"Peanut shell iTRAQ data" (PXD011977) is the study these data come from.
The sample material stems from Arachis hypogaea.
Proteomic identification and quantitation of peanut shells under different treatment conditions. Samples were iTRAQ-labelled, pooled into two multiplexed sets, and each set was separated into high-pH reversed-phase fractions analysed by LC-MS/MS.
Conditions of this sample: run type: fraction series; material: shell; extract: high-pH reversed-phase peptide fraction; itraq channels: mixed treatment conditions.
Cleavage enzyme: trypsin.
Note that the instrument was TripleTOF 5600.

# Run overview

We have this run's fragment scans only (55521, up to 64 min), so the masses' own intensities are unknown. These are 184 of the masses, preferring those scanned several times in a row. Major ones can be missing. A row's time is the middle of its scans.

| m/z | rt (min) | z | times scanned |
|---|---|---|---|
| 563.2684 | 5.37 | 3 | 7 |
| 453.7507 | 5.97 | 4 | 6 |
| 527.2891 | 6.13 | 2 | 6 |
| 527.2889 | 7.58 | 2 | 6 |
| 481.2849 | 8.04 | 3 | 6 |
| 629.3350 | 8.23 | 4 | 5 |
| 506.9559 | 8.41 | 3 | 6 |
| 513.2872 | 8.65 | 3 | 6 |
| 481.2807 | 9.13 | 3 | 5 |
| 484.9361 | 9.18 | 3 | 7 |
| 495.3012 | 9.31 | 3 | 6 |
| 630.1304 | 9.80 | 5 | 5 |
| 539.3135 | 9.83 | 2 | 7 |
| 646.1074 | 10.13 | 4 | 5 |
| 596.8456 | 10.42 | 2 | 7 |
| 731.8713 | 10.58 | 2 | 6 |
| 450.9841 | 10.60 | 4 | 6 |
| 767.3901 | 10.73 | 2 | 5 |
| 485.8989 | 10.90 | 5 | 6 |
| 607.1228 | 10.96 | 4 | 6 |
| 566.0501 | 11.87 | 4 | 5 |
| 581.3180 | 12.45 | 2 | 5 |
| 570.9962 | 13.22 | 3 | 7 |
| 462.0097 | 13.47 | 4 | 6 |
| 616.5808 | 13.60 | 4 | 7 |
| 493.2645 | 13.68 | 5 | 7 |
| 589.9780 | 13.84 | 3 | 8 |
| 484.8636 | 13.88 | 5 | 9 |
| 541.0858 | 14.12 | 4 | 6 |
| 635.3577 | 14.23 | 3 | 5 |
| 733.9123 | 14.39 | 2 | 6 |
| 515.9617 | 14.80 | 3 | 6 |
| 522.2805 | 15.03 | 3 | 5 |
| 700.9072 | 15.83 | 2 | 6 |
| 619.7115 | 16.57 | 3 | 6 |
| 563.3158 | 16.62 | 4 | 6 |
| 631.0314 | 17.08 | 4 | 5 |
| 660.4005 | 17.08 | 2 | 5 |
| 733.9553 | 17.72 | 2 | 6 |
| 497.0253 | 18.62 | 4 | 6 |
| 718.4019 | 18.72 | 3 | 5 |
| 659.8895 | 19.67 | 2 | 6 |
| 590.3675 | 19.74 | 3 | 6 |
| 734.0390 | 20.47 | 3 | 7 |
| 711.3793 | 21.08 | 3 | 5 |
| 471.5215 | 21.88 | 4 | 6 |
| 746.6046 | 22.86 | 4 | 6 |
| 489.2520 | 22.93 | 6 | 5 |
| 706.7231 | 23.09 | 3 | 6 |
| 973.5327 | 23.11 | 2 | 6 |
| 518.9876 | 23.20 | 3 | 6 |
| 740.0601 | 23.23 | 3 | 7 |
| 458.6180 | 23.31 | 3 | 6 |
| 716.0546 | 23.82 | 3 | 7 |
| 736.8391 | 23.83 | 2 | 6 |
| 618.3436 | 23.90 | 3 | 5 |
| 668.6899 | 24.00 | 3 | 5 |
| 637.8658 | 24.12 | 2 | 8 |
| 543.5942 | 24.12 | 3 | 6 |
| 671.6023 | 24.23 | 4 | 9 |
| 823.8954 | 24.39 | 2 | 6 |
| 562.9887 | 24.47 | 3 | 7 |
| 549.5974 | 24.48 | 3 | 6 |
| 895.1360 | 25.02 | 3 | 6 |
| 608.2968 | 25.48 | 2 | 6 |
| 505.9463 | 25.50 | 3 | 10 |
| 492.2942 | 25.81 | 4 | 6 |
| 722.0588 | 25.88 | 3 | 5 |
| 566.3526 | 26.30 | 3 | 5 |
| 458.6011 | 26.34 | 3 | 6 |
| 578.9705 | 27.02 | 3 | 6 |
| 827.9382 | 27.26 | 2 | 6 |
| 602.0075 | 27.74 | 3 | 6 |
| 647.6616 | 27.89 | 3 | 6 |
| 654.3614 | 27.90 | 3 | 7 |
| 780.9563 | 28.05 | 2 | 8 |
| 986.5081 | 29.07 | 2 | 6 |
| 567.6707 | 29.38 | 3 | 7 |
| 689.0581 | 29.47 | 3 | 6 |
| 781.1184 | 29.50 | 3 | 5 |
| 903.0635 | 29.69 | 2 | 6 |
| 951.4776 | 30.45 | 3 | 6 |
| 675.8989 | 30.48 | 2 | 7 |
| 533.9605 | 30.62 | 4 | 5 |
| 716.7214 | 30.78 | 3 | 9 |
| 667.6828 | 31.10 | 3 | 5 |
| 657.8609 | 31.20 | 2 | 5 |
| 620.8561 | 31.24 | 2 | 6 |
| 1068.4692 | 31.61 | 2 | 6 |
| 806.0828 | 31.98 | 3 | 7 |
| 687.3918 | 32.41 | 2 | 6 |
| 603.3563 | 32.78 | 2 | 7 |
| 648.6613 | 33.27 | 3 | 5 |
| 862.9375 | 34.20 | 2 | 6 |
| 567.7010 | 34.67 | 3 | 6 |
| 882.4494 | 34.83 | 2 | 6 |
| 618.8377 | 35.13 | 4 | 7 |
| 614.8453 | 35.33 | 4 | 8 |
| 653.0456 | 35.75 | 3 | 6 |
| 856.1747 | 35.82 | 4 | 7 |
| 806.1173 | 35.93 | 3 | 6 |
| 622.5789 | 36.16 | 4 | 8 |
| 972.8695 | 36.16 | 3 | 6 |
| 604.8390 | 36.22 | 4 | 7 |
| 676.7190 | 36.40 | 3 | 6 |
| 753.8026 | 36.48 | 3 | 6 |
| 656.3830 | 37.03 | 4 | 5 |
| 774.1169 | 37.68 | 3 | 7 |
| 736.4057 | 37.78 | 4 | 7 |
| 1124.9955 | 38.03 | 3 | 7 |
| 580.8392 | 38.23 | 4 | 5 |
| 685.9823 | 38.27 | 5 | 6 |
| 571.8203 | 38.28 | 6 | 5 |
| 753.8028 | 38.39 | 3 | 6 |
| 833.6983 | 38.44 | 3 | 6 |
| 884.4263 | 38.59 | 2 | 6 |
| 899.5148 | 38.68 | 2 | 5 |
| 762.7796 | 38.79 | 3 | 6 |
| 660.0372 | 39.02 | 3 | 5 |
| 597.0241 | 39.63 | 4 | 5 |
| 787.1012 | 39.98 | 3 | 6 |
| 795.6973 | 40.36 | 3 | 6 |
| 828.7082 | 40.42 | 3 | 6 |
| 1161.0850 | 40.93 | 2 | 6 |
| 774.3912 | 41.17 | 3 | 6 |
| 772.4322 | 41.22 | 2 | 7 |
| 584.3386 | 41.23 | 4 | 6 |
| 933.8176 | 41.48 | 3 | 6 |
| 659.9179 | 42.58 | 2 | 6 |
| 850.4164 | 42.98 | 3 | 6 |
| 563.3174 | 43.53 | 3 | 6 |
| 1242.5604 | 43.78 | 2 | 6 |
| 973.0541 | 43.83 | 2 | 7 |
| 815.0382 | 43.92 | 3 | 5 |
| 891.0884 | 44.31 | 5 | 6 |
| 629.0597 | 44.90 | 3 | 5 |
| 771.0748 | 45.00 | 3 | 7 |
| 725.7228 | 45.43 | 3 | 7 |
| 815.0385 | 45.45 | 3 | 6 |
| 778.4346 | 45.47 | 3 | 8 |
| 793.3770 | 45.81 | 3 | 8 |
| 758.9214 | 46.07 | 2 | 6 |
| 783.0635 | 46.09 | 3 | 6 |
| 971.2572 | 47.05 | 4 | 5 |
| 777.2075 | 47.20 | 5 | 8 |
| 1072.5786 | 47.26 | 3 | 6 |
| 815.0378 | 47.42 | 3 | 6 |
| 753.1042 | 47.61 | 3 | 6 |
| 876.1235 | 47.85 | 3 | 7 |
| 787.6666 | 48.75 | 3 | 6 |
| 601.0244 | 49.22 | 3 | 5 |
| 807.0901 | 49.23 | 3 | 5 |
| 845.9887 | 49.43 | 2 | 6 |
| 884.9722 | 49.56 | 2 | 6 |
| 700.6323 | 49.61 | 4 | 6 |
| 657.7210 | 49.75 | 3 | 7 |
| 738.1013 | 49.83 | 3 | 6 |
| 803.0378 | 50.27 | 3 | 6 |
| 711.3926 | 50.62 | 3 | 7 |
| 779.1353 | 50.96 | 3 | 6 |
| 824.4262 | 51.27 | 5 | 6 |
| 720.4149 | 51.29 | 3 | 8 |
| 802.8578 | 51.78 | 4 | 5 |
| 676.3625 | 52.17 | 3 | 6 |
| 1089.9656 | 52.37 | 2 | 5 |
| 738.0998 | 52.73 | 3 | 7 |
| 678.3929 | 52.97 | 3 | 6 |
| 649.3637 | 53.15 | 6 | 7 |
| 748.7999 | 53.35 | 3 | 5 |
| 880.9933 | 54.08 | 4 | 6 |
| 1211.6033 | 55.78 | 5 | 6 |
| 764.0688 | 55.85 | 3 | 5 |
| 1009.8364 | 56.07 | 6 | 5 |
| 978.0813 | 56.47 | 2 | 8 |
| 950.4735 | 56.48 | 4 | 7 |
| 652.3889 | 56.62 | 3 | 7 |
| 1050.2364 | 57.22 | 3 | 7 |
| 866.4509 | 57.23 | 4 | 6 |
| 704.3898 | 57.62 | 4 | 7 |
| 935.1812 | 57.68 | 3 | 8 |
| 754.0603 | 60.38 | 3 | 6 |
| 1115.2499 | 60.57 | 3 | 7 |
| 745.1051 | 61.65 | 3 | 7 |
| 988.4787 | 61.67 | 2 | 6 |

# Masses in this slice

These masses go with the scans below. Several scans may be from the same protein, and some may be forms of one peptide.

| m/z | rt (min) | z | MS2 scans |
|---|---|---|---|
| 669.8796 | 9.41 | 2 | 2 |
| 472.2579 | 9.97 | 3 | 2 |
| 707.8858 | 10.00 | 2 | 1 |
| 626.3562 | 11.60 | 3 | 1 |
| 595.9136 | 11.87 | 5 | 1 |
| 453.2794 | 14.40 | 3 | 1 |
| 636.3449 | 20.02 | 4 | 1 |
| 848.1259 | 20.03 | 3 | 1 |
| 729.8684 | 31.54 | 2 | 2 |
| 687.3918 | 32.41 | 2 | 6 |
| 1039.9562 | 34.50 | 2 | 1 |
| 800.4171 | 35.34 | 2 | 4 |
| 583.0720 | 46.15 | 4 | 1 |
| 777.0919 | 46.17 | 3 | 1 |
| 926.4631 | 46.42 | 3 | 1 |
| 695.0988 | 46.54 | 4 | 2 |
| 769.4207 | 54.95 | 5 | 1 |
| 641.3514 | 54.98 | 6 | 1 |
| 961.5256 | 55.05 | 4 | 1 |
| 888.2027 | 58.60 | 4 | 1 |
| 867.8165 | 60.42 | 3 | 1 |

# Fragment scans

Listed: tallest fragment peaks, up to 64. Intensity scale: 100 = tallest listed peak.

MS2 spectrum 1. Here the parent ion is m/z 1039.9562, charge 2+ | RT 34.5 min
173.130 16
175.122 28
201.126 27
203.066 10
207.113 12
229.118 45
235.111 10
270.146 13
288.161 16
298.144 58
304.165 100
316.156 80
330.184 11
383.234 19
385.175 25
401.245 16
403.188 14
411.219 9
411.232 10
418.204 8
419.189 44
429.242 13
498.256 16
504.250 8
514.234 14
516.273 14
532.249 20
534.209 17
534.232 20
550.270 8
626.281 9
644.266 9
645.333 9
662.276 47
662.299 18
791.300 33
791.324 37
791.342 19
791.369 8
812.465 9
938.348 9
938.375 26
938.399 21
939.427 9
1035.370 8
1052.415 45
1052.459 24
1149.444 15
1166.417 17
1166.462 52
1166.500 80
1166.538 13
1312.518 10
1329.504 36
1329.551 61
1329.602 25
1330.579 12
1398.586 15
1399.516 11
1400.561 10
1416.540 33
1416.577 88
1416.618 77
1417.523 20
Annotation: none
ID: no peptide assigned

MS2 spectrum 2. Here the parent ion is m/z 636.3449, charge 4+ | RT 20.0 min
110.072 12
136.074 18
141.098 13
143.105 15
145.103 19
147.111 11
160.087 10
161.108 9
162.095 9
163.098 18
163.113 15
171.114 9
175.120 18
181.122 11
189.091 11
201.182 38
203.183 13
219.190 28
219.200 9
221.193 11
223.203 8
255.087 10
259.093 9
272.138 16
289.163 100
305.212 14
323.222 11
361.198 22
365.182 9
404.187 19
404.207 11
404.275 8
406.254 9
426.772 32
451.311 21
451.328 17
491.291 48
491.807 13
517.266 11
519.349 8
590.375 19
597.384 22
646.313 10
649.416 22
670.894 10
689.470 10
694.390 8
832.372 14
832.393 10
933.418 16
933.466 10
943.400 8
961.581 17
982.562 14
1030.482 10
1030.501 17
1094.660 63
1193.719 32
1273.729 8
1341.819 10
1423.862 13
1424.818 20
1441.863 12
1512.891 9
Annotation: 289.163 [y2], 1094.660 [b4], 491.291 [b3++], 426.772 [b2++], 1193.719 [b5], 1424.818 [b7-NH3], 404.187 [y3], 175.120 [y1], 933.418 [y8], 272.138 [y2-NH3], 305.212 [tag ion], 832.372 [y7], 1423.862 [b7-H2O], 1441.863 [b7], 517.266 [y4], 646.313 [y5], 670.894 [b6++], 1030.482 [y9], 259.093 [EE internal], 1512.891 [b8]
ID: (+304.21)-K(+304.21)N(+0.98)EIVFTAPTGEEIN(+0.98)NR
Confidence: very strong, 98%
Close rivals: none

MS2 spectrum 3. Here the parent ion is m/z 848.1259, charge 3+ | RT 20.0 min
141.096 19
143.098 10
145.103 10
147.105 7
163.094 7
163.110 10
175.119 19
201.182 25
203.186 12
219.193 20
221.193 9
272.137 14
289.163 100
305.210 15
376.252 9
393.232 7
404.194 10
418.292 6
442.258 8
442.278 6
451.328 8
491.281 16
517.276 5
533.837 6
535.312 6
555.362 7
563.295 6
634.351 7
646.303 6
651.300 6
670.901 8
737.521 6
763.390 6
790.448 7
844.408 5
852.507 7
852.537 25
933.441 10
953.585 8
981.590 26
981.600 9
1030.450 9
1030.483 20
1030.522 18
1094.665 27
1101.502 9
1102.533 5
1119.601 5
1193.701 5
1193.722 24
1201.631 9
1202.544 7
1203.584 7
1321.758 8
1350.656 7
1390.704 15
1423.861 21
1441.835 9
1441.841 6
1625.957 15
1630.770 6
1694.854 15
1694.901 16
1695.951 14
Same neutral mass as scan 2, at another charge and at about the same time. Shared peaks include scan 2's b6++, b7, y1, y2, y3, y4, y5 and y9.
Annotation: 289.163 [y2], 1094.665 [b4], 981.590 [b3], 852.537 [b2], 1193.722 [b5], 1423.861 [b7-H2O], 1030.483 [y9], 175.119 [y1], 305.210 [tag ion], 272.137 [y2-NH3], 933.441 [y8], 404.194 [y3], 1101.502 [y10], 670.901 [b6++], 953.585 [a3], 1202.544 [y11], 1441.841 [b7], 737.521 [b1], 646.303 [y5], 517.276 [y4]
ID: (+304.21)-K(+304.21)N(+0.98)EIVFTAPTGEEIN(+0.98)NR
Confidence: very strong, 99%
Close rivals: none

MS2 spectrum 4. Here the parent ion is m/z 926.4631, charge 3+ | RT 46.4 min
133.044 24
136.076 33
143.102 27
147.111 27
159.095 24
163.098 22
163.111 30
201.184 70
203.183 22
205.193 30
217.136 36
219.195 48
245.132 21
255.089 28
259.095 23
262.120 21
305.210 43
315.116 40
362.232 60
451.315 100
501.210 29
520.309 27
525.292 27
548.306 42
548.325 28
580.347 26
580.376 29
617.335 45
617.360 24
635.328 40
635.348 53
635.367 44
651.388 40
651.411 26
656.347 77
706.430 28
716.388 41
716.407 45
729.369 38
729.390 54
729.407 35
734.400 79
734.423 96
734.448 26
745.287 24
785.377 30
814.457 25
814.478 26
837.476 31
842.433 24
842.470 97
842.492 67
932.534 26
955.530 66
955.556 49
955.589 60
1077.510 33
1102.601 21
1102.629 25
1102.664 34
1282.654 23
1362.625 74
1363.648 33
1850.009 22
Annotation: 451.315 [y1], 734.423 [b4], 362.232 [b1], 635.348 [b3], 617.335 [b3-H2O], 716.407 [b4-H2O], 305.210 [tag ion], 548.306 [b2], 651.388 [y3], 1363.648 [b10-H2O], 837.476 [y4], 520.309 [a2], 580.347 [y2], 159.095 [W immonium], 1282.654 [y8]
ID: (+304.21)-GWSVPSDSNFNPFNSWAEK(+304.21)
Confidence: strong, 90%
Close rivals: none

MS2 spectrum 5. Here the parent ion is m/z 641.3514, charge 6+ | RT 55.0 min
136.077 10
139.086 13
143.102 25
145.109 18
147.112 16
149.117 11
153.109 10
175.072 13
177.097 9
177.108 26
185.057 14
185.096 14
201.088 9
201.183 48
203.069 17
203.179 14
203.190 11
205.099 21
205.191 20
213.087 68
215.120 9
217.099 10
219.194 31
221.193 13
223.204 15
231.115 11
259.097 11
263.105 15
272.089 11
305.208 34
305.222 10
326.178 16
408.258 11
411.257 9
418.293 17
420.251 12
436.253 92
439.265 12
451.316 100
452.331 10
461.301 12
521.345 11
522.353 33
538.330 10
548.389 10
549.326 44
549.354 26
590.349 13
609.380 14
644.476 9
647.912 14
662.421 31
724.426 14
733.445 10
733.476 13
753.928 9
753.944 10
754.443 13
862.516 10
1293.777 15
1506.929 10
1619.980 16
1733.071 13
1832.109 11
Annotation: 451.316 [y1], 436.253 [b1], 522.353 [y2], 662.421 [b3], 1619.980 [b9], 647.912 [b6++], 609.380 [y3], 724.426 [y4], 754.443 [b8++ isotope], 1733.071 [b10], 521.345 [a2], 408.258 [a1], 1832.109 [b11], 862.516 [b5], 733.445 [b4], 753.944 [b8++]
ID: (+304.21)-MILAEK(+304.21)PDLIVFTGDNIFGFDSSDSAK(+304.21)
Confidence: very strong, 99%
Close rivals: none

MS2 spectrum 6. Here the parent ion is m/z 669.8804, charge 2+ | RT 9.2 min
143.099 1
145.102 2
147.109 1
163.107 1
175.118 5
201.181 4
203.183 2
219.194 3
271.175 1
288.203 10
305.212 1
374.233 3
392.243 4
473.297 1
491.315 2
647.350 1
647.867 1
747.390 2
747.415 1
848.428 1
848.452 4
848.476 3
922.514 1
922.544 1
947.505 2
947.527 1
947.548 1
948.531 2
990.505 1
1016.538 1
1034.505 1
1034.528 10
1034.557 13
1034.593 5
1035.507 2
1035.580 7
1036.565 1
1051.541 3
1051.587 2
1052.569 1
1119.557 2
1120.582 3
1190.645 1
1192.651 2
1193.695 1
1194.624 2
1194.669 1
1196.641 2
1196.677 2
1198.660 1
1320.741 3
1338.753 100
Annotation: 1338.753 [precursor], 288.203 [y2], 175.118 [y1], 848.452 [y8], 392.243 [b1], 1051.541 [b8], 491.315 [b2], 747.390 [y7], 947.505 [y9], 922.514 [b7], 271.175 [y2-NH3], 305.212 [tag ion], 473.297 [b2-H2O]
ID: (+304.21)-SVTTSAAELR
Confidence: very strong, 99%
Close rivals: none

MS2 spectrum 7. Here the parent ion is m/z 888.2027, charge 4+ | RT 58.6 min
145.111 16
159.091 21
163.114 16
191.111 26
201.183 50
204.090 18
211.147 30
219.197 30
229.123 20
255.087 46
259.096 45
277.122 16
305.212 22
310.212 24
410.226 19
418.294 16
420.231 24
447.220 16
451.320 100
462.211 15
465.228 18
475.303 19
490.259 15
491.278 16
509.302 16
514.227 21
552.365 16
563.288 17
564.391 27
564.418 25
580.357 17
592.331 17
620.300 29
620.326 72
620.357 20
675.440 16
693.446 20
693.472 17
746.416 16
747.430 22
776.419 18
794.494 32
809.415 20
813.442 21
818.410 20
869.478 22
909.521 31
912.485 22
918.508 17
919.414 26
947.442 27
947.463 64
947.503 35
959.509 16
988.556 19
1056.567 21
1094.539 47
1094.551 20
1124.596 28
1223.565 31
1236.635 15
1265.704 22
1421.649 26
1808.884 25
Annotation: 451.320 [y1], 620.326 [b3], 947.463 [b6], 1094.539 [b7], 794.494 [y4], 1223.565 [b8], 909.521 [y5], 1124.596 [y7], 1421.649 [b10-H2O], 1808.884 [b14], 305.212 [tag ion], 693.446 [y3], 818.410 [b5], 592.331 [a3], 491.278 [b2], 675.440 [y3-H2O], 1236.635 [y8-NH3]
ID: (+304.21)-DAEPTEFEESIGQALFDLENTN(+0.98)TELK(+304.21)
Confidence: moderate, 75%
Close rivals: (+304.21)-DAEPTEFEESIGQALFDLENTNTELK(+304.21) with an M+1 precursor, very weak, 10%
Either deamidation, or the instrument picked a heavier isotope.

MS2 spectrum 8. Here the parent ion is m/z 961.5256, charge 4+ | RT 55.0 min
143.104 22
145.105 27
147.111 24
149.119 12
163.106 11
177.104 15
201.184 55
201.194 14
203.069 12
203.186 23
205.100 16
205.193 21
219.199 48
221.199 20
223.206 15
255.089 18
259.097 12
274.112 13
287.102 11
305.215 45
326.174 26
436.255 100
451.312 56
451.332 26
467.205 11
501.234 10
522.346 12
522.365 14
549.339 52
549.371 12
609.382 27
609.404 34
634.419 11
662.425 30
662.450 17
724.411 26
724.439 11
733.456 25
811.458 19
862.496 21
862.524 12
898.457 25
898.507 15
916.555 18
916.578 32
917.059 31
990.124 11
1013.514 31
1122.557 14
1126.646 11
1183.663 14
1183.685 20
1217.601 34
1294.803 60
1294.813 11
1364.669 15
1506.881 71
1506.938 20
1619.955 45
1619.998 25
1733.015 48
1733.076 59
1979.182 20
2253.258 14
The same neutral mass as scan 5, at another charge and at about the same time. Shared peaks include that scan's b4, b5, b9, b10, y1, y2, y3 and y4.
Annotation: 436.255 [b1], 1506.881 [b8], 1294.803 [b6], 1733.076 [b10], 451.312 [y1], 549.339 [b2], 1619.955 [b9], 305.215 [tag ion], 1217.601 [y9], 917.059 [b11++ isotope], 1013.514 [y7], 662.425 [b3], 609.382 [y3], 326.174 [PDL internal], 724.411 [y4], 733.456 [b4], 862.496 [b5], 1979.182 [b12], 811.458 [y5], 916.555 [b11++], 1364.669 [y10], 1183.663 [b16++], 522.346 [y2], 634.419 [a3], 1126.646 [b15++]
ID: (+304.21)-MILAEK(+304.21)PDLIVFTGDNIFGFDSSDSAK(+304.21)
Confidence: very strong, 99%
Close rivals: none

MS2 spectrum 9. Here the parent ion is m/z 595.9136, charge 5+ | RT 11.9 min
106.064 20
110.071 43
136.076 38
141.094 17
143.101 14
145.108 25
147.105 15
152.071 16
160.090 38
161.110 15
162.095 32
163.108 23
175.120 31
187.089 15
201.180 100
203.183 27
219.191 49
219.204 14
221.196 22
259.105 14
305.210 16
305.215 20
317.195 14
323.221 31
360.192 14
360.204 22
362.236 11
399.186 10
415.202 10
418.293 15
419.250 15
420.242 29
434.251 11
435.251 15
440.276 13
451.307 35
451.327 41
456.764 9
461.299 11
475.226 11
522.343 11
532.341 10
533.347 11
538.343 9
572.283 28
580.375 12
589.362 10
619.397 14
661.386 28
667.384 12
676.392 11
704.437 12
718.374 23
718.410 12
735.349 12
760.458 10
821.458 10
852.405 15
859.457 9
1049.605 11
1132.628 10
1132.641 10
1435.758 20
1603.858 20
Annotation: none
ID: none found

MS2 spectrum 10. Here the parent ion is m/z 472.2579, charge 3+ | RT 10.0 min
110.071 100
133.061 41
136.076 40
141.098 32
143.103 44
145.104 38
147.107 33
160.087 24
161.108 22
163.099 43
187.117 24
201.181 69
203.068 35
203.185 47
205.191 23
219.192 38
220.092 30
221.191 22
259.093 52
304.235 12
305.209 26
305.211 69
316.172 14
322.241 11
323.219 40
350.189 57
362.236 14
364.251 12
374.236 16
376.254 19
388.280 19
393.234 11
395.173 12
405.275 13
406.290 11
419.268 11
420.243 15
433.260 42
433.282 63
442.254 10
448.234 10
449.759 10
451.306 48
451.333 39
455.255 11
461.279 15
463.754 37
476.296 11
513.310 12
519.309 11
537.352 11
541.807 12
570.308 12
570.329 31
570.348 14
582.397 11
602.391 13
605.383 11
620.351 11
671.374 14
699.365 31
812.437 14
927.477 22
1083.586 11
Annotation: 110.071 [H immonium], 305.211 [tag ion], 350.189 [b3++], 133.061 [y1], 463.754 [b5++], 203.068 [y2-NH3], 699.365 [b3], 570.329 [b2], 220.092 [y2], 671.374 [a3], 405.275 [a1]
ID: (+304.21)-QHEINVGISN
Confidence: very strong, 99%
Close rivals: none

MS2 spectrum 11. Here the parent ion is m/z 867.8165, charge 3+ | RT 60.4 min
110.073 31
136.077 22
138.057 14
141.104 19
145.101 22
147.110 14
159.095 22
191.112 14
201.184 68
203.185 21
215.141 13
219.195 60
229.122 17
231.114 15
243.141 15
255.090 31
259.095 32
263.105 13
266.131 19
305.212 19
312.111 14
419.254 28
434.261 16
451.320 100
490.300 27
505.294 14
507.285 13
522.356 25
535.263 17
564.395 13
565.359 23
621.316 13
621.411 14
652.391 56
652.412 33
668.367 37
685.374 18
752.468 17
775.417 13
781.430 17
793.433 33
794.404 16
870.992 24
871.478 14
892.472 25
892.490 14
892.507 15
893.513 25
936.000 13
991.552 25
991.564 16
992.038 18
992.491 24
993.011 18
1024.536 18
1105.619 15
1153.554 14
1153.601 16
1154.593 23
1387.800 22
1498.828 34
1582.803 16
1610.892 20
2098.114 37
Annotation: 451.320 [y1], 668.367 [b3], 892.472 [b5-H2O], 522.356 [y2], 136.077 [Y immonium], 159.095 [W immonium], 305.212 [tag ion], 1024.536 [b6], 781.430 [b4], 1582.803 [b11], 434.261 [b1], 1153.554 [b7], 505.294 [b2]
ID: (+304.21)-EAYLENELANMWVLVAK(+304.21)
Confidence: very strong, 99%
Close rivals: none

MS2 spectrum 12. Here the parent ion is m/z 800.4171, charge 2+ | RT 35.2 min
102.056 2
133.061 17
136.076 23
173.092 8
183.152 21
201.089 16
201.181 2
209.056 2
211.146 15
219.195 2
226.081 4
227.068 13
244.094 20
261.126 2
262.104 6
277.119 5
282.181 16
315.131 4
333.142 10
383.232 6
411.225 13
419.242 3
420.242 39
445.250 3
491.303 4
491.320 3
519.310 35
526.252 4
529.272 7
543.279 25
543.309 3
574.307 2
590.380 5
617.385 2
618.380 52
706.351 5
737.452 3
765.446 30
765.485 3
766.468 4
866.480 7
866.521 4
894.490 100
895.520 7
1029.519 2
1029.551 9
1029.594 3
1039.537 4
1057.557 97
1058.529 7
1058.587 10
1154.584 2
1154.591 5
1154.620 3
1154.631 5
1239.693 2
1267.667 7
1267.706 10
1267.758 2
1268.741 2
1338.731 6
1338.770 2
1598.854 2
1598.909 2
Annotation: 894.490 [b5], 1057.557 [b6], 618.380 [b3], 420.242 [b1], 519.310 [b2], 765.446 [b4], 543.279 [y5], 136.076 [Y immonium], 183.152 [PI-CO internal], 244.094 [y2-H2O], 133.061 [y1], 282.181 [PIA internal], 201.089 [AE internal], 211.146 [PI internal], 411.225 [PIAE internal], 333.142 [y3], 173.092 [AE-CO internal], 262.104 [y2], 1338.731 [b9], 706.351 [y6], 590.380 [a3], 277.119 [FE internal], 1039.537 [b6-H2O], 526.252 [y5-NH3], 315.131 [y3-H2O], 491.320 [a2], 737.452 [a4], 102.056 [E immonium], 261.126 [YP internal]
ID: (+304.21)-DVVFEYPIAEN
Confidence: very strong, 99%
Close rivals: none

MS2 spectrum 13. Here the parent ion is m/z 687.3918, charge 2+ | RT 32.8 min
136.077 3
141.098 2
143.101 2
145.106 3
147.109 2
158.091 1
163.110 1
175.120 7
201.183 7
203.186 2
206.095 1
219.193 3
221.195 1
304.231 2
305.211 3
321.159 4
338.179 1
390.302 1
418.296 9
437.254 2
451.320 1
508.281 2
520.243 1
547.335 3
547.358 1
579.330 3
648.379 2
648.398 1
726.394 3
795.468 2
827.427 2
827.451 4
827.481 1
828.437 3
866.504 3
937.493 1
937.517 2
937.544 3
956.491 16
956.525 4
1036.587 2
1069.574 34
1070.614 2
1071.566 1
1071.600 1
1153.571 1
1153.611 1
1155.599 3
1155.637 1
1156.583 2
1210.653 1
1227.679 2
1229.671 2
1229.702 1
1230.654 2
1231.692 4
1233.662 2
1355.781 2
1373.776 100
Annotation: 1373.776 [precursor], 956.491 [y8], 418.296 [b1], 175.120 [y1], 827.451 [y7], 321.159 [y2-NH3], 726.394 [y6], 136.077 [Y immonium], 579.330 [y5], 547.335 [b2], 305.211 [tag ion], 866.504 [b5], 937.517 [b6], 508.281 [y4], 1036.587 [b7], 648.379 [b3], 795.468 [b4], 437.254 [y3], 390.302 [a1], 158.091 [y1-NH3], 338.179 [y2]
ID: (+304.21)-LETFAAVYR
Confidence: very strong, 99%
Close rivals: none

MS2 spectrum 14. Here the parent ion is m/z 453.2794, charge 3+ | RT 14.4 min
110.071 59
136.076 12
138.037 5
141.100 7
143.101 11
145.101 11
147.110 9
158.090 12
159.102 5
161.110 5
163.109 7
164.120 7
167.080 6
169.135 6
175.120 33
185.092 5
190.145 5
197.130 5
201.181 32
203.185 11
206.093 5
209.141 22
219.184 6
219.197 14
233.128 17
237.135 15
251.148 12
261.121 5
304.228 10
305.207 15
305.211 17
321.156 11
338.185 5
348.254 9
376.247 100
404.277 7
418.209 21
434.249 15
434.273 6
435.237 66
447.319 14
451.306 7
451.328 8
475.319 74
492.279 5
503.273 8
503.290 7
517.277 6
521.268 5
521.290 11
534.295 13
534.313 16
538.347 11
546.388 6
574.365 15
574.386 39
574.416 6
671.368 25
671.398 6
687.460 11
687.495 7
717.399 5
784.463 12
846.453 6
Annotation: 376.247 [b1], 475.319 [b2], 435.237 [y3], 110.071 [H immonium], 574.386 [b3], 175.120 [y1], 671.368 [y5], 209.141 [HV-CO internal], 418.209 [y3-NH3], 233.128 [PY-CO internal], 305.211 [tag ion], 237.135 [HV internal], 447.319 [a2], 534.295 [y4], 136.076 [Y immonium], 251.148 [IH internal], 158.090 [y1-NH3], 687.460 [b4], 321.156 [y2-NH3], 348.254 [a1], 546.388 [a3], 517.277 [y4-NH3], 169.135 [VP-CO internal], 338.185 [y2], 261.121 [PY internal], 197.130 [VP internal]
ID: (+304.21)-AVVIHVPYR
Confidence: very strong, 99%
Close rivals: none

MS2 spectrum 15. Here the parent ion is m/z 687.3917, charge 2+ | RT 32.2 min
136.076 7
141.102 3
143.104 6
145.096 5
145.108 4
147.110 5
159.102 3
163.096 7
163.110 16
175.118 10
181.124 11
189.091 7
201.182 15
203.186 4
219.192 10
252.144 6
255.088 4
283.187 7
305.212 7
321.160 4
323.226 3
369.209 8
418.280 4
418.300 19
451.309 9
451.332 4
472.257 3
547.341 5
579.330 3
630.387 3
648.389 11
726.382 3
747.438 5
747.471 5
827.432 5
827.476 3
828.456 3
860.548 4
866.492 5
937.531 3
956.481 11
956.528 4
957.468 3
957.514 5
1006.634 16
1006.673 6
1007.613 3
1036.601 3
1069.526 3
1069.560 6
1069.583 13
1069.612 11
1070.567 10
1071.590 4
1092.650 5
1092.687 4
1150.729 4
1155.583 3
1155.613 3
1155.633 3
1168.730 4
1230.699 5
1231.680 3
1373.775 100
The same precursor as scan 13. Recurring here: that scan's b5, b6, b7, y1, y5, y6, y7 and y8.
Annotation: 1373.775 [precursor], 418.300 [b1], 956.481 [y8], 648.389 [b3], 175.118 [y1], 305.212 [tag ion], 136.076 [Y immonium], 547.341 [b2], 827.432 [y7], 866.492 [b5], 321.160 [y2-NH3], 630.387 [b3-H2O], 579.330 [y5], 1036.601 [b7], 937.531 [b6], 726.382 [y6]
ID: (+304.21)-LETFAAVYR
Confidence: very strong, 99%
Close rivals: none

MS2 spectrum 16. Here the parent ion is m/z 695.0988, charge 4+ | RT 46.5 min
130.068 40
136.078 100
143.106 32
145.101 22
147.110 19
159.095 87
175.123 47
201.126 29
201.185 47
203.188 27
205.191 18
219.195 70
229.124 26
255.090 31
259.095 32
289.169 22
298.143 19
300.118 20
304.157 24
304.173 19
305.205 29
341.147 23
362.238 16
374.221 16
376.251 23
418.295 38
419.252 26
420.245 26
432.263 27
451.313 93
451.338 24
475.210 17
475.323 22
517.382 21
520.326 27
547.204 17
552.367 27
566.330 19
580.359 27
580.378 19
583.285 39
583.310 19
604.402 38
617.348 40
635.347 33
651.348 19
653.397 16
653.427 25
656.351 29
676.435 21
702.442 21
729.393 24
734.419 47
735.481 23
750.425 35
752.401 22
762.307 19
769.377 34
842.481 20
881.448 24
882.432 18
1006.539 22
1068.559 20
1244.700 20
The same neutral mass as scan 4, at another charge and at about the same time. The peaks in common include scan 4's b1, b3, b4, y1 and y2.
Annotation: 451.313 [y1], 159.095 [W immonium], 734.419 [b4], 635.347 [b3], 520.326 [a2], 580.359 [y2], 362.238 [b1]
ID: (+304.21)-GWSVPSDSNFNPFNSWAEK(+304.21)
Confidence: strong, 90%
Close rivals: none

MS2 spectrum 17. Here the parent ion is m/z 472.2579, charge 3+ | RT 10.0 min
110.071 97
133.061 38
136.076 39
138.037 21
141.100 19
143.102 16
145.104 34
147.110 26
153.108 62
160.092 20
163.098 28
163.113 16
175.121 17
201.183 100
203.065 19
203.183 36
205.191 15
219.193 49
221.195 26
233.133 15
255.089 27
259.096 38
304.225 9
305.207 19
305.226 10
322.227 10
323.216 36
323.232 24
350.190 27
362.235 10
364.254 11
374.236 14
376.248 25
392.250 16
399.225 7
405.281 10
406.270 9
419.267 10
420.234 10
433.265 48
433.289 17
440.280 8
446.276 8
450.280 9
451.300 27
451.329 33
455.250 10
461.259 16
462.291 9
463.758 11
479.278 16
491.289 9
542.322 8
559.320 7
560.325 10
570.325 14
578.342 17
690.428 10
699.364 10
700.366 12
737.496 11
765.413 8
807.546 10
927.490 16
Same precursor as scan 10 and at about the same time. Recurring here: scan 10's b2, b3, b3++, b5++ and y1.
Annotation: 110.071 [H immonium], 433.265 [b1], 133.061 [y1], 350.190 [b3++], 203.065 [y2-NH3], 570.325 [b2], 463.758 [b5++], 405.281 [a1], 699.364 [b3], 542.322 [a2]
ID: (+304.21)-QHEINVGISN
Confidence: strong, 95%
Close rivals: none

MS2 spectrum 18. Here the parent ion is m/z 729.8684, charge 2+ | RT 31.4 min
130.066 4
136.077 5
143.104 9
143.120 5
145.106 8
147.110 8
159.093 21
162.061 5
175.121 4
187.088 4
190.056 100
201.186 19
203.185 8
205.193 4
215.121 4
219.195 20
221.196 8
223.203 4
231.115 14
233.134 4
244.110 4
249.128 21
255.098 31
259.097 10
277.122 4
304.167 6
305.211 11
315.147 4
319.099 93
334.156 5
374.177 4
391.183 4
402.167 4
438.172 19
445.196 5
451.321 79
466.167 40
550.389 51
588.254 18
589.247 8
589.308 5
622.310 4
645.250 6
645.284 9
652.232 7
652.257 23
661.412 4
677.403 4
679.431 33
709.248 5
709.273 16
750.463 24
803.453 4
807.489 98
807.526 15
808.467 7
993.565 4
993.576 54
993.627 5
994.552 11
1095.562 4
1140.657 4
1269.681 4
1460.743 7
Annotation: 190.056 [b1], 807.489 [y5], 319.099 [b2], 451.321 [y1], 550.389 [y2], 466.167 [b3], 679.431 [y3], 255.098 [b2-CH4SO], 750.463 [y4], 159.093 [W immonium], 438.172 [a3], 709.273 [b5], 305.211 [tag ion], 652.232 [b4], 334.156 [FW internal], 162.061 [a1], 993.565 [y6], 661.412 [y3-H2O], 277.122 [EF internal], 1140.657 [y7], 402.167 [b3-CH4SO], 1269.681 [y8], 315.147 [WGA internal], 244.110 [WG internal]
ID: (+42.01)-M(+15.99)EFWGAEVK(+304.21)
Confidence: very strong, 99%
Close rivals: none

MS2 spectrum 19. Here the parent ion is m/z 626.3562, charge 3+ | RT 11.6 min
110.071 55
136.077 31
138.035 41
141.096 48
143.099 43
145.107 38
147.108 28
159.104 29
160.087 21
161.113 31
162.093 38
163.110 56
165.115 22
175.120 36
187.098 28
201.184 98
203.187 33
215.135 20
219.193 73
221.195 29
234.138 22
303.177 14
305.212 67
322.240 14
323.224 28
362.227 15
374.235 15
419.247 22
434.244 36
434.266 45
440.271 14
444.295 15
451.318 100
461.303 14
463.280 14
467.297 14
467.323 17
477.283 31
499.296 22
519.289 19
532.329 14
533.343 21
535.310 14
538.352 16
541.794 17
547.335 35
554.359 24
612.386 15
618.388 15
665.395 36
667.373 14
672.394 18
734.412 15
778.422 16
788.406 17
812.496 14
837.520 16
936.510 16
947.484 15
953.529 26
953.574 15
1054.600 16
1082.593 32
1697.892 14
Annotation: 451.318 [y1], 305.212 [tag ion], 110.071 [H immonium], 1082.593 [b7], 477.283 [b6++], 499.296 [b2], 541.794 [b7++], 1054.600 [a7], 362.227 [b1], 953.574 [b6]
ID: (+304.21)-GHRLGQEIC(+57.02)AK(+304.21)
Confidence: strong, 90%
Close rivals: none

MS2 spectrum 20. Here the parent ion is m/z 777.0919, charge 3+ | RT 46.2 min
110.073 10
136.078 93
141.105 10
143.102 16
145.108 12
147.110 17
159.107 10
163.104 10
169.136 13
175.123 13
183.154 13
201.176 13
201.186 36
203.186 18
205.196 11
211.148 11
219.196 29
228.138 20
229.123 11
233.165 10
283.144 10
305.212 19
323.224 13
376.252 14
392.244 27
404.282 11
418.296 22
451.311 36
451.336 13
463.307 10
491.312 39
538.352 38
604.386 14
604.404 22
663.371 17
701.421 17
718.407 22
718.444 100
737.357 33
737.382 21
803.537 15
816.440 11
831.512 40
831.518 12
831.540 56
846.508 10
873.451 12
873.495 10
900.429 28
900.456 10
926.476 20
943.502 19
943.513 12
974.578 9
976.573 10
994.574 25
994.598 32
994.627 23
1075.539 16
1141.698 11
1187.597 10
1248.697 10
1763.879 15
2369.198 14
Annotation: 718.444 [b4], 136.078 [Y immonium], 491.312 [b2], 538.352 [y2], 451.311 [y1], 994.598 [b6], 392.244 [b1], 604.404 [b3], 305.212 [tag ion], 701.421 [y3], 1075.539 [y7], 831.518 [b5], 873.451 [y5], 816.440 [y4], 976.573 [b6-H2O]
ID: (+304.21)-SVLNLYFLDSGDYSK(+304.21)
Confidence: strong, 90%
Close rivals: (+304.21)-SVLNLYFIDSGDYSK(+304.21), very weak, 10%
Leucine and isoleucine cannot be told apart here.

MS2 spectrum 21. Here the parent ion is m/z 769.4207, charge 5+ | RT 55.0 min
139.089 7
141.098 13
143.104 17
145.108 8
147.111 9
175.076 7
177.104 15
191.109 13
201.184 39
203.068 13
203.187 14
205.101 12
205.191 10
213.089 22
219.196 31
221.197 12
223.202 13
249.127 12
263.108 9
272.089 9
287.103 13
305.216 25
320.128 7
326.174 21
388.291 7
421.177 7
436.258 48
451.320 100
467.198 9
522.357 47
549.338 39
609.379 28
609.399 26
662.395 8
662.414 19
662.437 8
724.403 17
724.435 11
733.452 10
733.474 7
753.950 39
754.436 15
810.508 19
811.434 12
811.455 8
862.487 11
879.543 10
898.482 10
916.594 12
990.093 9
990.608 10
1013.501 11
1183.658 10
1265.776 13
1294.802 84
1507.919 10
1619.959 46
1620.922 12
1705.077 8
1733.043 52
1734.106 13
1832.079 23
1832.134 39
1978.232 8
The same neutral mass as scan 5, in a different charge state and at about the same time. Shared peaks include that scan's b4, b8++, b9, b10, b11, y1, y2 and y3.
Annotation: 451.320 [y1], 1294.802 [b6], 1733.043 [b10], 436.258 [b1], 522.357 [y2], 1619.959 [b9], 753.950 [b8++], 549.338 [b2], 1832.134 [b11], 609.379 [y3], 662.414 [b3], 724.403 [y4], 862.487 [b5], 1013.501 [y7], 733.452 [b4], 898.482 [y6], 1183.658 [b16++], 990.093 [b12++], 811.455 [y5]
ID: (+304.21)-MILAEK(+304.21)PDLIVFTGDNIFGFDSSDSAK(+304.21)
Confidence: very strong, 99%
Close rivals: none

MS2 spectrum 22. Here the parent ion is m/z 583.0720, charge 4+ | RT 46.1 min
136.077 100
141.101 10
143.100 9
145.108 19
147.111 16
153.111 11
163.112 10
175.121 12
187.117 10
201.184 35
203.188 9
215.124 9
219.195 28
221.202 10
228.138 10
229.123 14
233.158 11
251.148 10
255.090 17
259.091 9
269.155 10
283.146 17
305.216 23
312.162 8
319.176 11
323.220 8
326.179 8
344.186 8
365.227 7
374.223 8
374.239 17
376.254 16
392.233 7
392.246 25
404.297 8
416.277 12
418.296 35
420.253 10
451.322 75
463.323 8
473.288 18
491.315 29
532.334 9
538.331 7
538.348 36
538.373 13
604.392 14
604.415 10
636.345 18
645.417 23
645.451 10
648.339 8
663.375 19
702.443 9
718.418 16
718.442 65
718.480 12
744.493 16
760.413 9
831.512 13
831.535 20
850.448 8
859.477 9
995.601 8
Same neutral mass as scan 20, in a different charge state and at about the same time. Recurring here: that scan's b1, b2, b3, b4, b5, y1 and y2.
Annotation: 136.077 [Y immonium], 451.322 [y1], 718.442 [b4], 538.348 [y2], 491.315 [b2], 392.246 [b1], 305.216 [tag ion], 831.535 [b5], 604.392 [b3], 463.323 [a2]
ID: (+304.21)-SVLNLYFLDSGDYSK(+304.21)
Confidence: strong, 90%
Close rivals: (+304.21)-SVLNLYFIDSGDYSK(+304.21), very weak, 10%
Leucine and isoleucine cannot be told apart here.

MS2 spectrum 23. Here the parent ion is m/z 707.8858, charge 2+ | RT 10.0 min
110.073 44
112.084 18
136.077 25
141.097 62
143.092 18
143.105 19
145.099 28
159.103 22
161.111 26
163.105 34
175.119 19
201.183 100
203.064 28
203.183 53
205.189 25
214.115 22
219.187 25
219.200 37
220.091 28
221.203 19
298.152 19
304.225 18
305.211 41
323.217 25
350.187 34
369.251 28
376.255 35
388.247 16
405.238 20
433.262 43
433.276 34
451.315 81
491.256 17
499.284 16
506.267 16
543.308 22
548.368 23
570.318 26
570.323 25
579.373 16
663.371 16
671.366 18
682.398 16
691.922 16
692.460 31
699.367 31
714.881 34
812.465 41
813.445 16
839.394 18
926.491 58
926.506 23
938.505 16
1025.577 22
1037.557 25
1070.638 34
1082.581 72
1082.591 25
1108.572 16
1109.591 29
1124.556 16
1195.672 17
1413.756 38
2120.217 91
The same neutral mass as scan 10, at another charge and at about the same time. The peaks in common include that scan's b2, b3 and y2.
Annotation: 110.073 [H immonium], 305.211 [tag ion], 812.465 [b4], 433.276 [b1], 699.367 [b3], 203.064 [y2-NH3], 220.091 [y2], 570.323 [b2], 1082.591 [b7], 926.506 [b5], 1025.577 [b6], 671.366 [a3], 1195.672 [b8]
ID: (+304.21)-QHEINVGISN
Confidence: very strong, 99%
Close rivals: none

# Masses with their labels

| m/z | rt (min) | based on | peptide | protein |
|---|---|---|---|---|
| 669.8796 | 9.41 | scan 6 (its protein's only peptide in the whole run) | (+304.21)-SVTTSAAELR | Pyruvate dehydrogenase E1 component subunit alpha (A0A444ZV61) (rests on one peptide) |
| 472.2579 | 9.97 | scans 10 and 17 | (+304.21)-QHEINVGISN | 3-oxoacyl-[acyl-carrier-protein] synthase I, chloroplastic (A0A445DMI3) |
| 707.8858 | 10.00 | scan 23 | (+304.21)-QHEINVGISN | 3-oxoacyl-[acyl-carrier-protein] synthase I, chloroplastic (A0A445DMI3) |
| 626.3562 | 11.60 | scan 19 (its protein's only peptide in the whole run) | (+304.21)-GHRLGQEIC(+57.02)AK(+304.21) | Brix domain-containing protein (A0A445A7S5) (rests on one peptide) |
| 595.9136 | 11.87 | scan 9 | no label | - |
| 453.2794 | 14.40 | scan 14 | (+304.21)-AVVIHVPYR | 40S ribosomal protein S7 (A0A445A2S0) |
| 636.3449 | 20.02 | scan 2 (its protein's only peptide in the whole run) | (+304.21)-K(+304.21)N(+0.98)EIVFTAPTGEEIN(+0.98)NR | MBD domain-containing protein (A0A445AW10) (rests on one peptide) |
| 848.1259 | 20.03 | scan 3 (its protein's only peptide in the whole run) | (+304.21)-K(+304.21)N(+0.98)EIVFTAPTGEEIN(+0.98)NR | MBD domain-containing protein (A0A445AW10) (rests on one peptide) |
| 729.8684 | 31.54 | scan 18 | (+42.01)-M(+15.99)EFWGAEVK(+304.21) | C2H2-type domain-containing protein (A0A445BWA0) |
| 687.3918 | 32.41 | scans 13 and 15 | (+304.21)-LETFAAVYR | a variant or close relative of 40S ribosomal protein S7 (A0A445A2S0) |
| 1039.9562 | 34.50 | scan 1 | no label | - |
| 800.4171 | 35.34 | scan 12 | (+304.21)-DVVFEYPIAEN | 40S ribosomal protein S7 (A0A445A2S0) |
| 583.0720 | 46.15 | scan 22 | (+304.21)-SVLNLYFLDSGDYSK(+304.21) | Calcineurin-like phosphoesterase domain-containing protein (A0A444YLN6) |
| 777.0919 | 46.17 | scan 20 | (+304.21)-SVLNLYFLDSGDYSK(+304.21) | Calcineurin-like phosphoesterase domain-containing protein (A0A444YLN6) |
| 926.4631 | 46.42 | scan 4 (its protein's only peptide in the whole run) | (+304.21)-GWSVPSDSNFNPFNSWAEK(+304.21) | Phytocyanin domain-containing protein (A0A445DZD0) (rests on one peptide) |
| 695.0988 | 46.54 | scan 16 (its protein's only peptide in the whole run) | (+304.21)-GWSVPSDSNFNPFNSWAEK(+304.21) | Phytocyanin domain-containing protein (A0A445DZD0) (rests on one peptide) |
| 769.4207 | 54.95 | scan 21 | (+304.21)-MILAEK(+304.21)PDLIVFTGDNIFGFDSSDSAK(+304.21) | Calcineurin-like phosphoesterase domain-containing protein (A0A444YLN6) |
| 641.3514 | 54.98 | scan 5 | (+304.21)-MILAEK(+304.21)PDLIVFTGDNIFGFDSSDSAK(+304.21) | Calcineurin-like phosphoesterase domain-containing protein (A0A444YLN6) |
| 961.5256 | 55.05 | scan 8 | (+304.21)-MILAEK(+304.21)PDLIVFTGDNIFGFDSSDSAK(+304.21) | Calcineurin-like phosphoesterase domain-containing protein (A0A444YLN6) |
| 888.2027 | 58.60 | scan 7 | (+304.21)-DAEPTEFEESIGQALFDLENTN(+0.98)TELK(+304.21) (uncertain) | a variant or close relative of 40S ribosomal protein S7 (A0A445A2S0) |
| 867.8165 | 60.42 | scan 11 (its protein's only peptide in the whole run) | (+304.21)-EAYLENELANMWVLVAK(+304.21) | Kinesin motor domain-containing protein (A0A444YH50) (rests on one peptide) |

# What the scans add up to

- Scans 5, 8, 20, 21 and 22: 2 peptides of Calcineurin-like phosphoesterase domain-containing protein (Ahy_B06g081635, A0A444YLN6). These scans cover residues 78-104 and 182-196 of its 426 residues.
- Scans 7, 12, 13, 14 and 15: 4 peptides of 40S ribosomal protein S7 (Ahy_B03g065849, A0A445A2S0) or of its close relatives.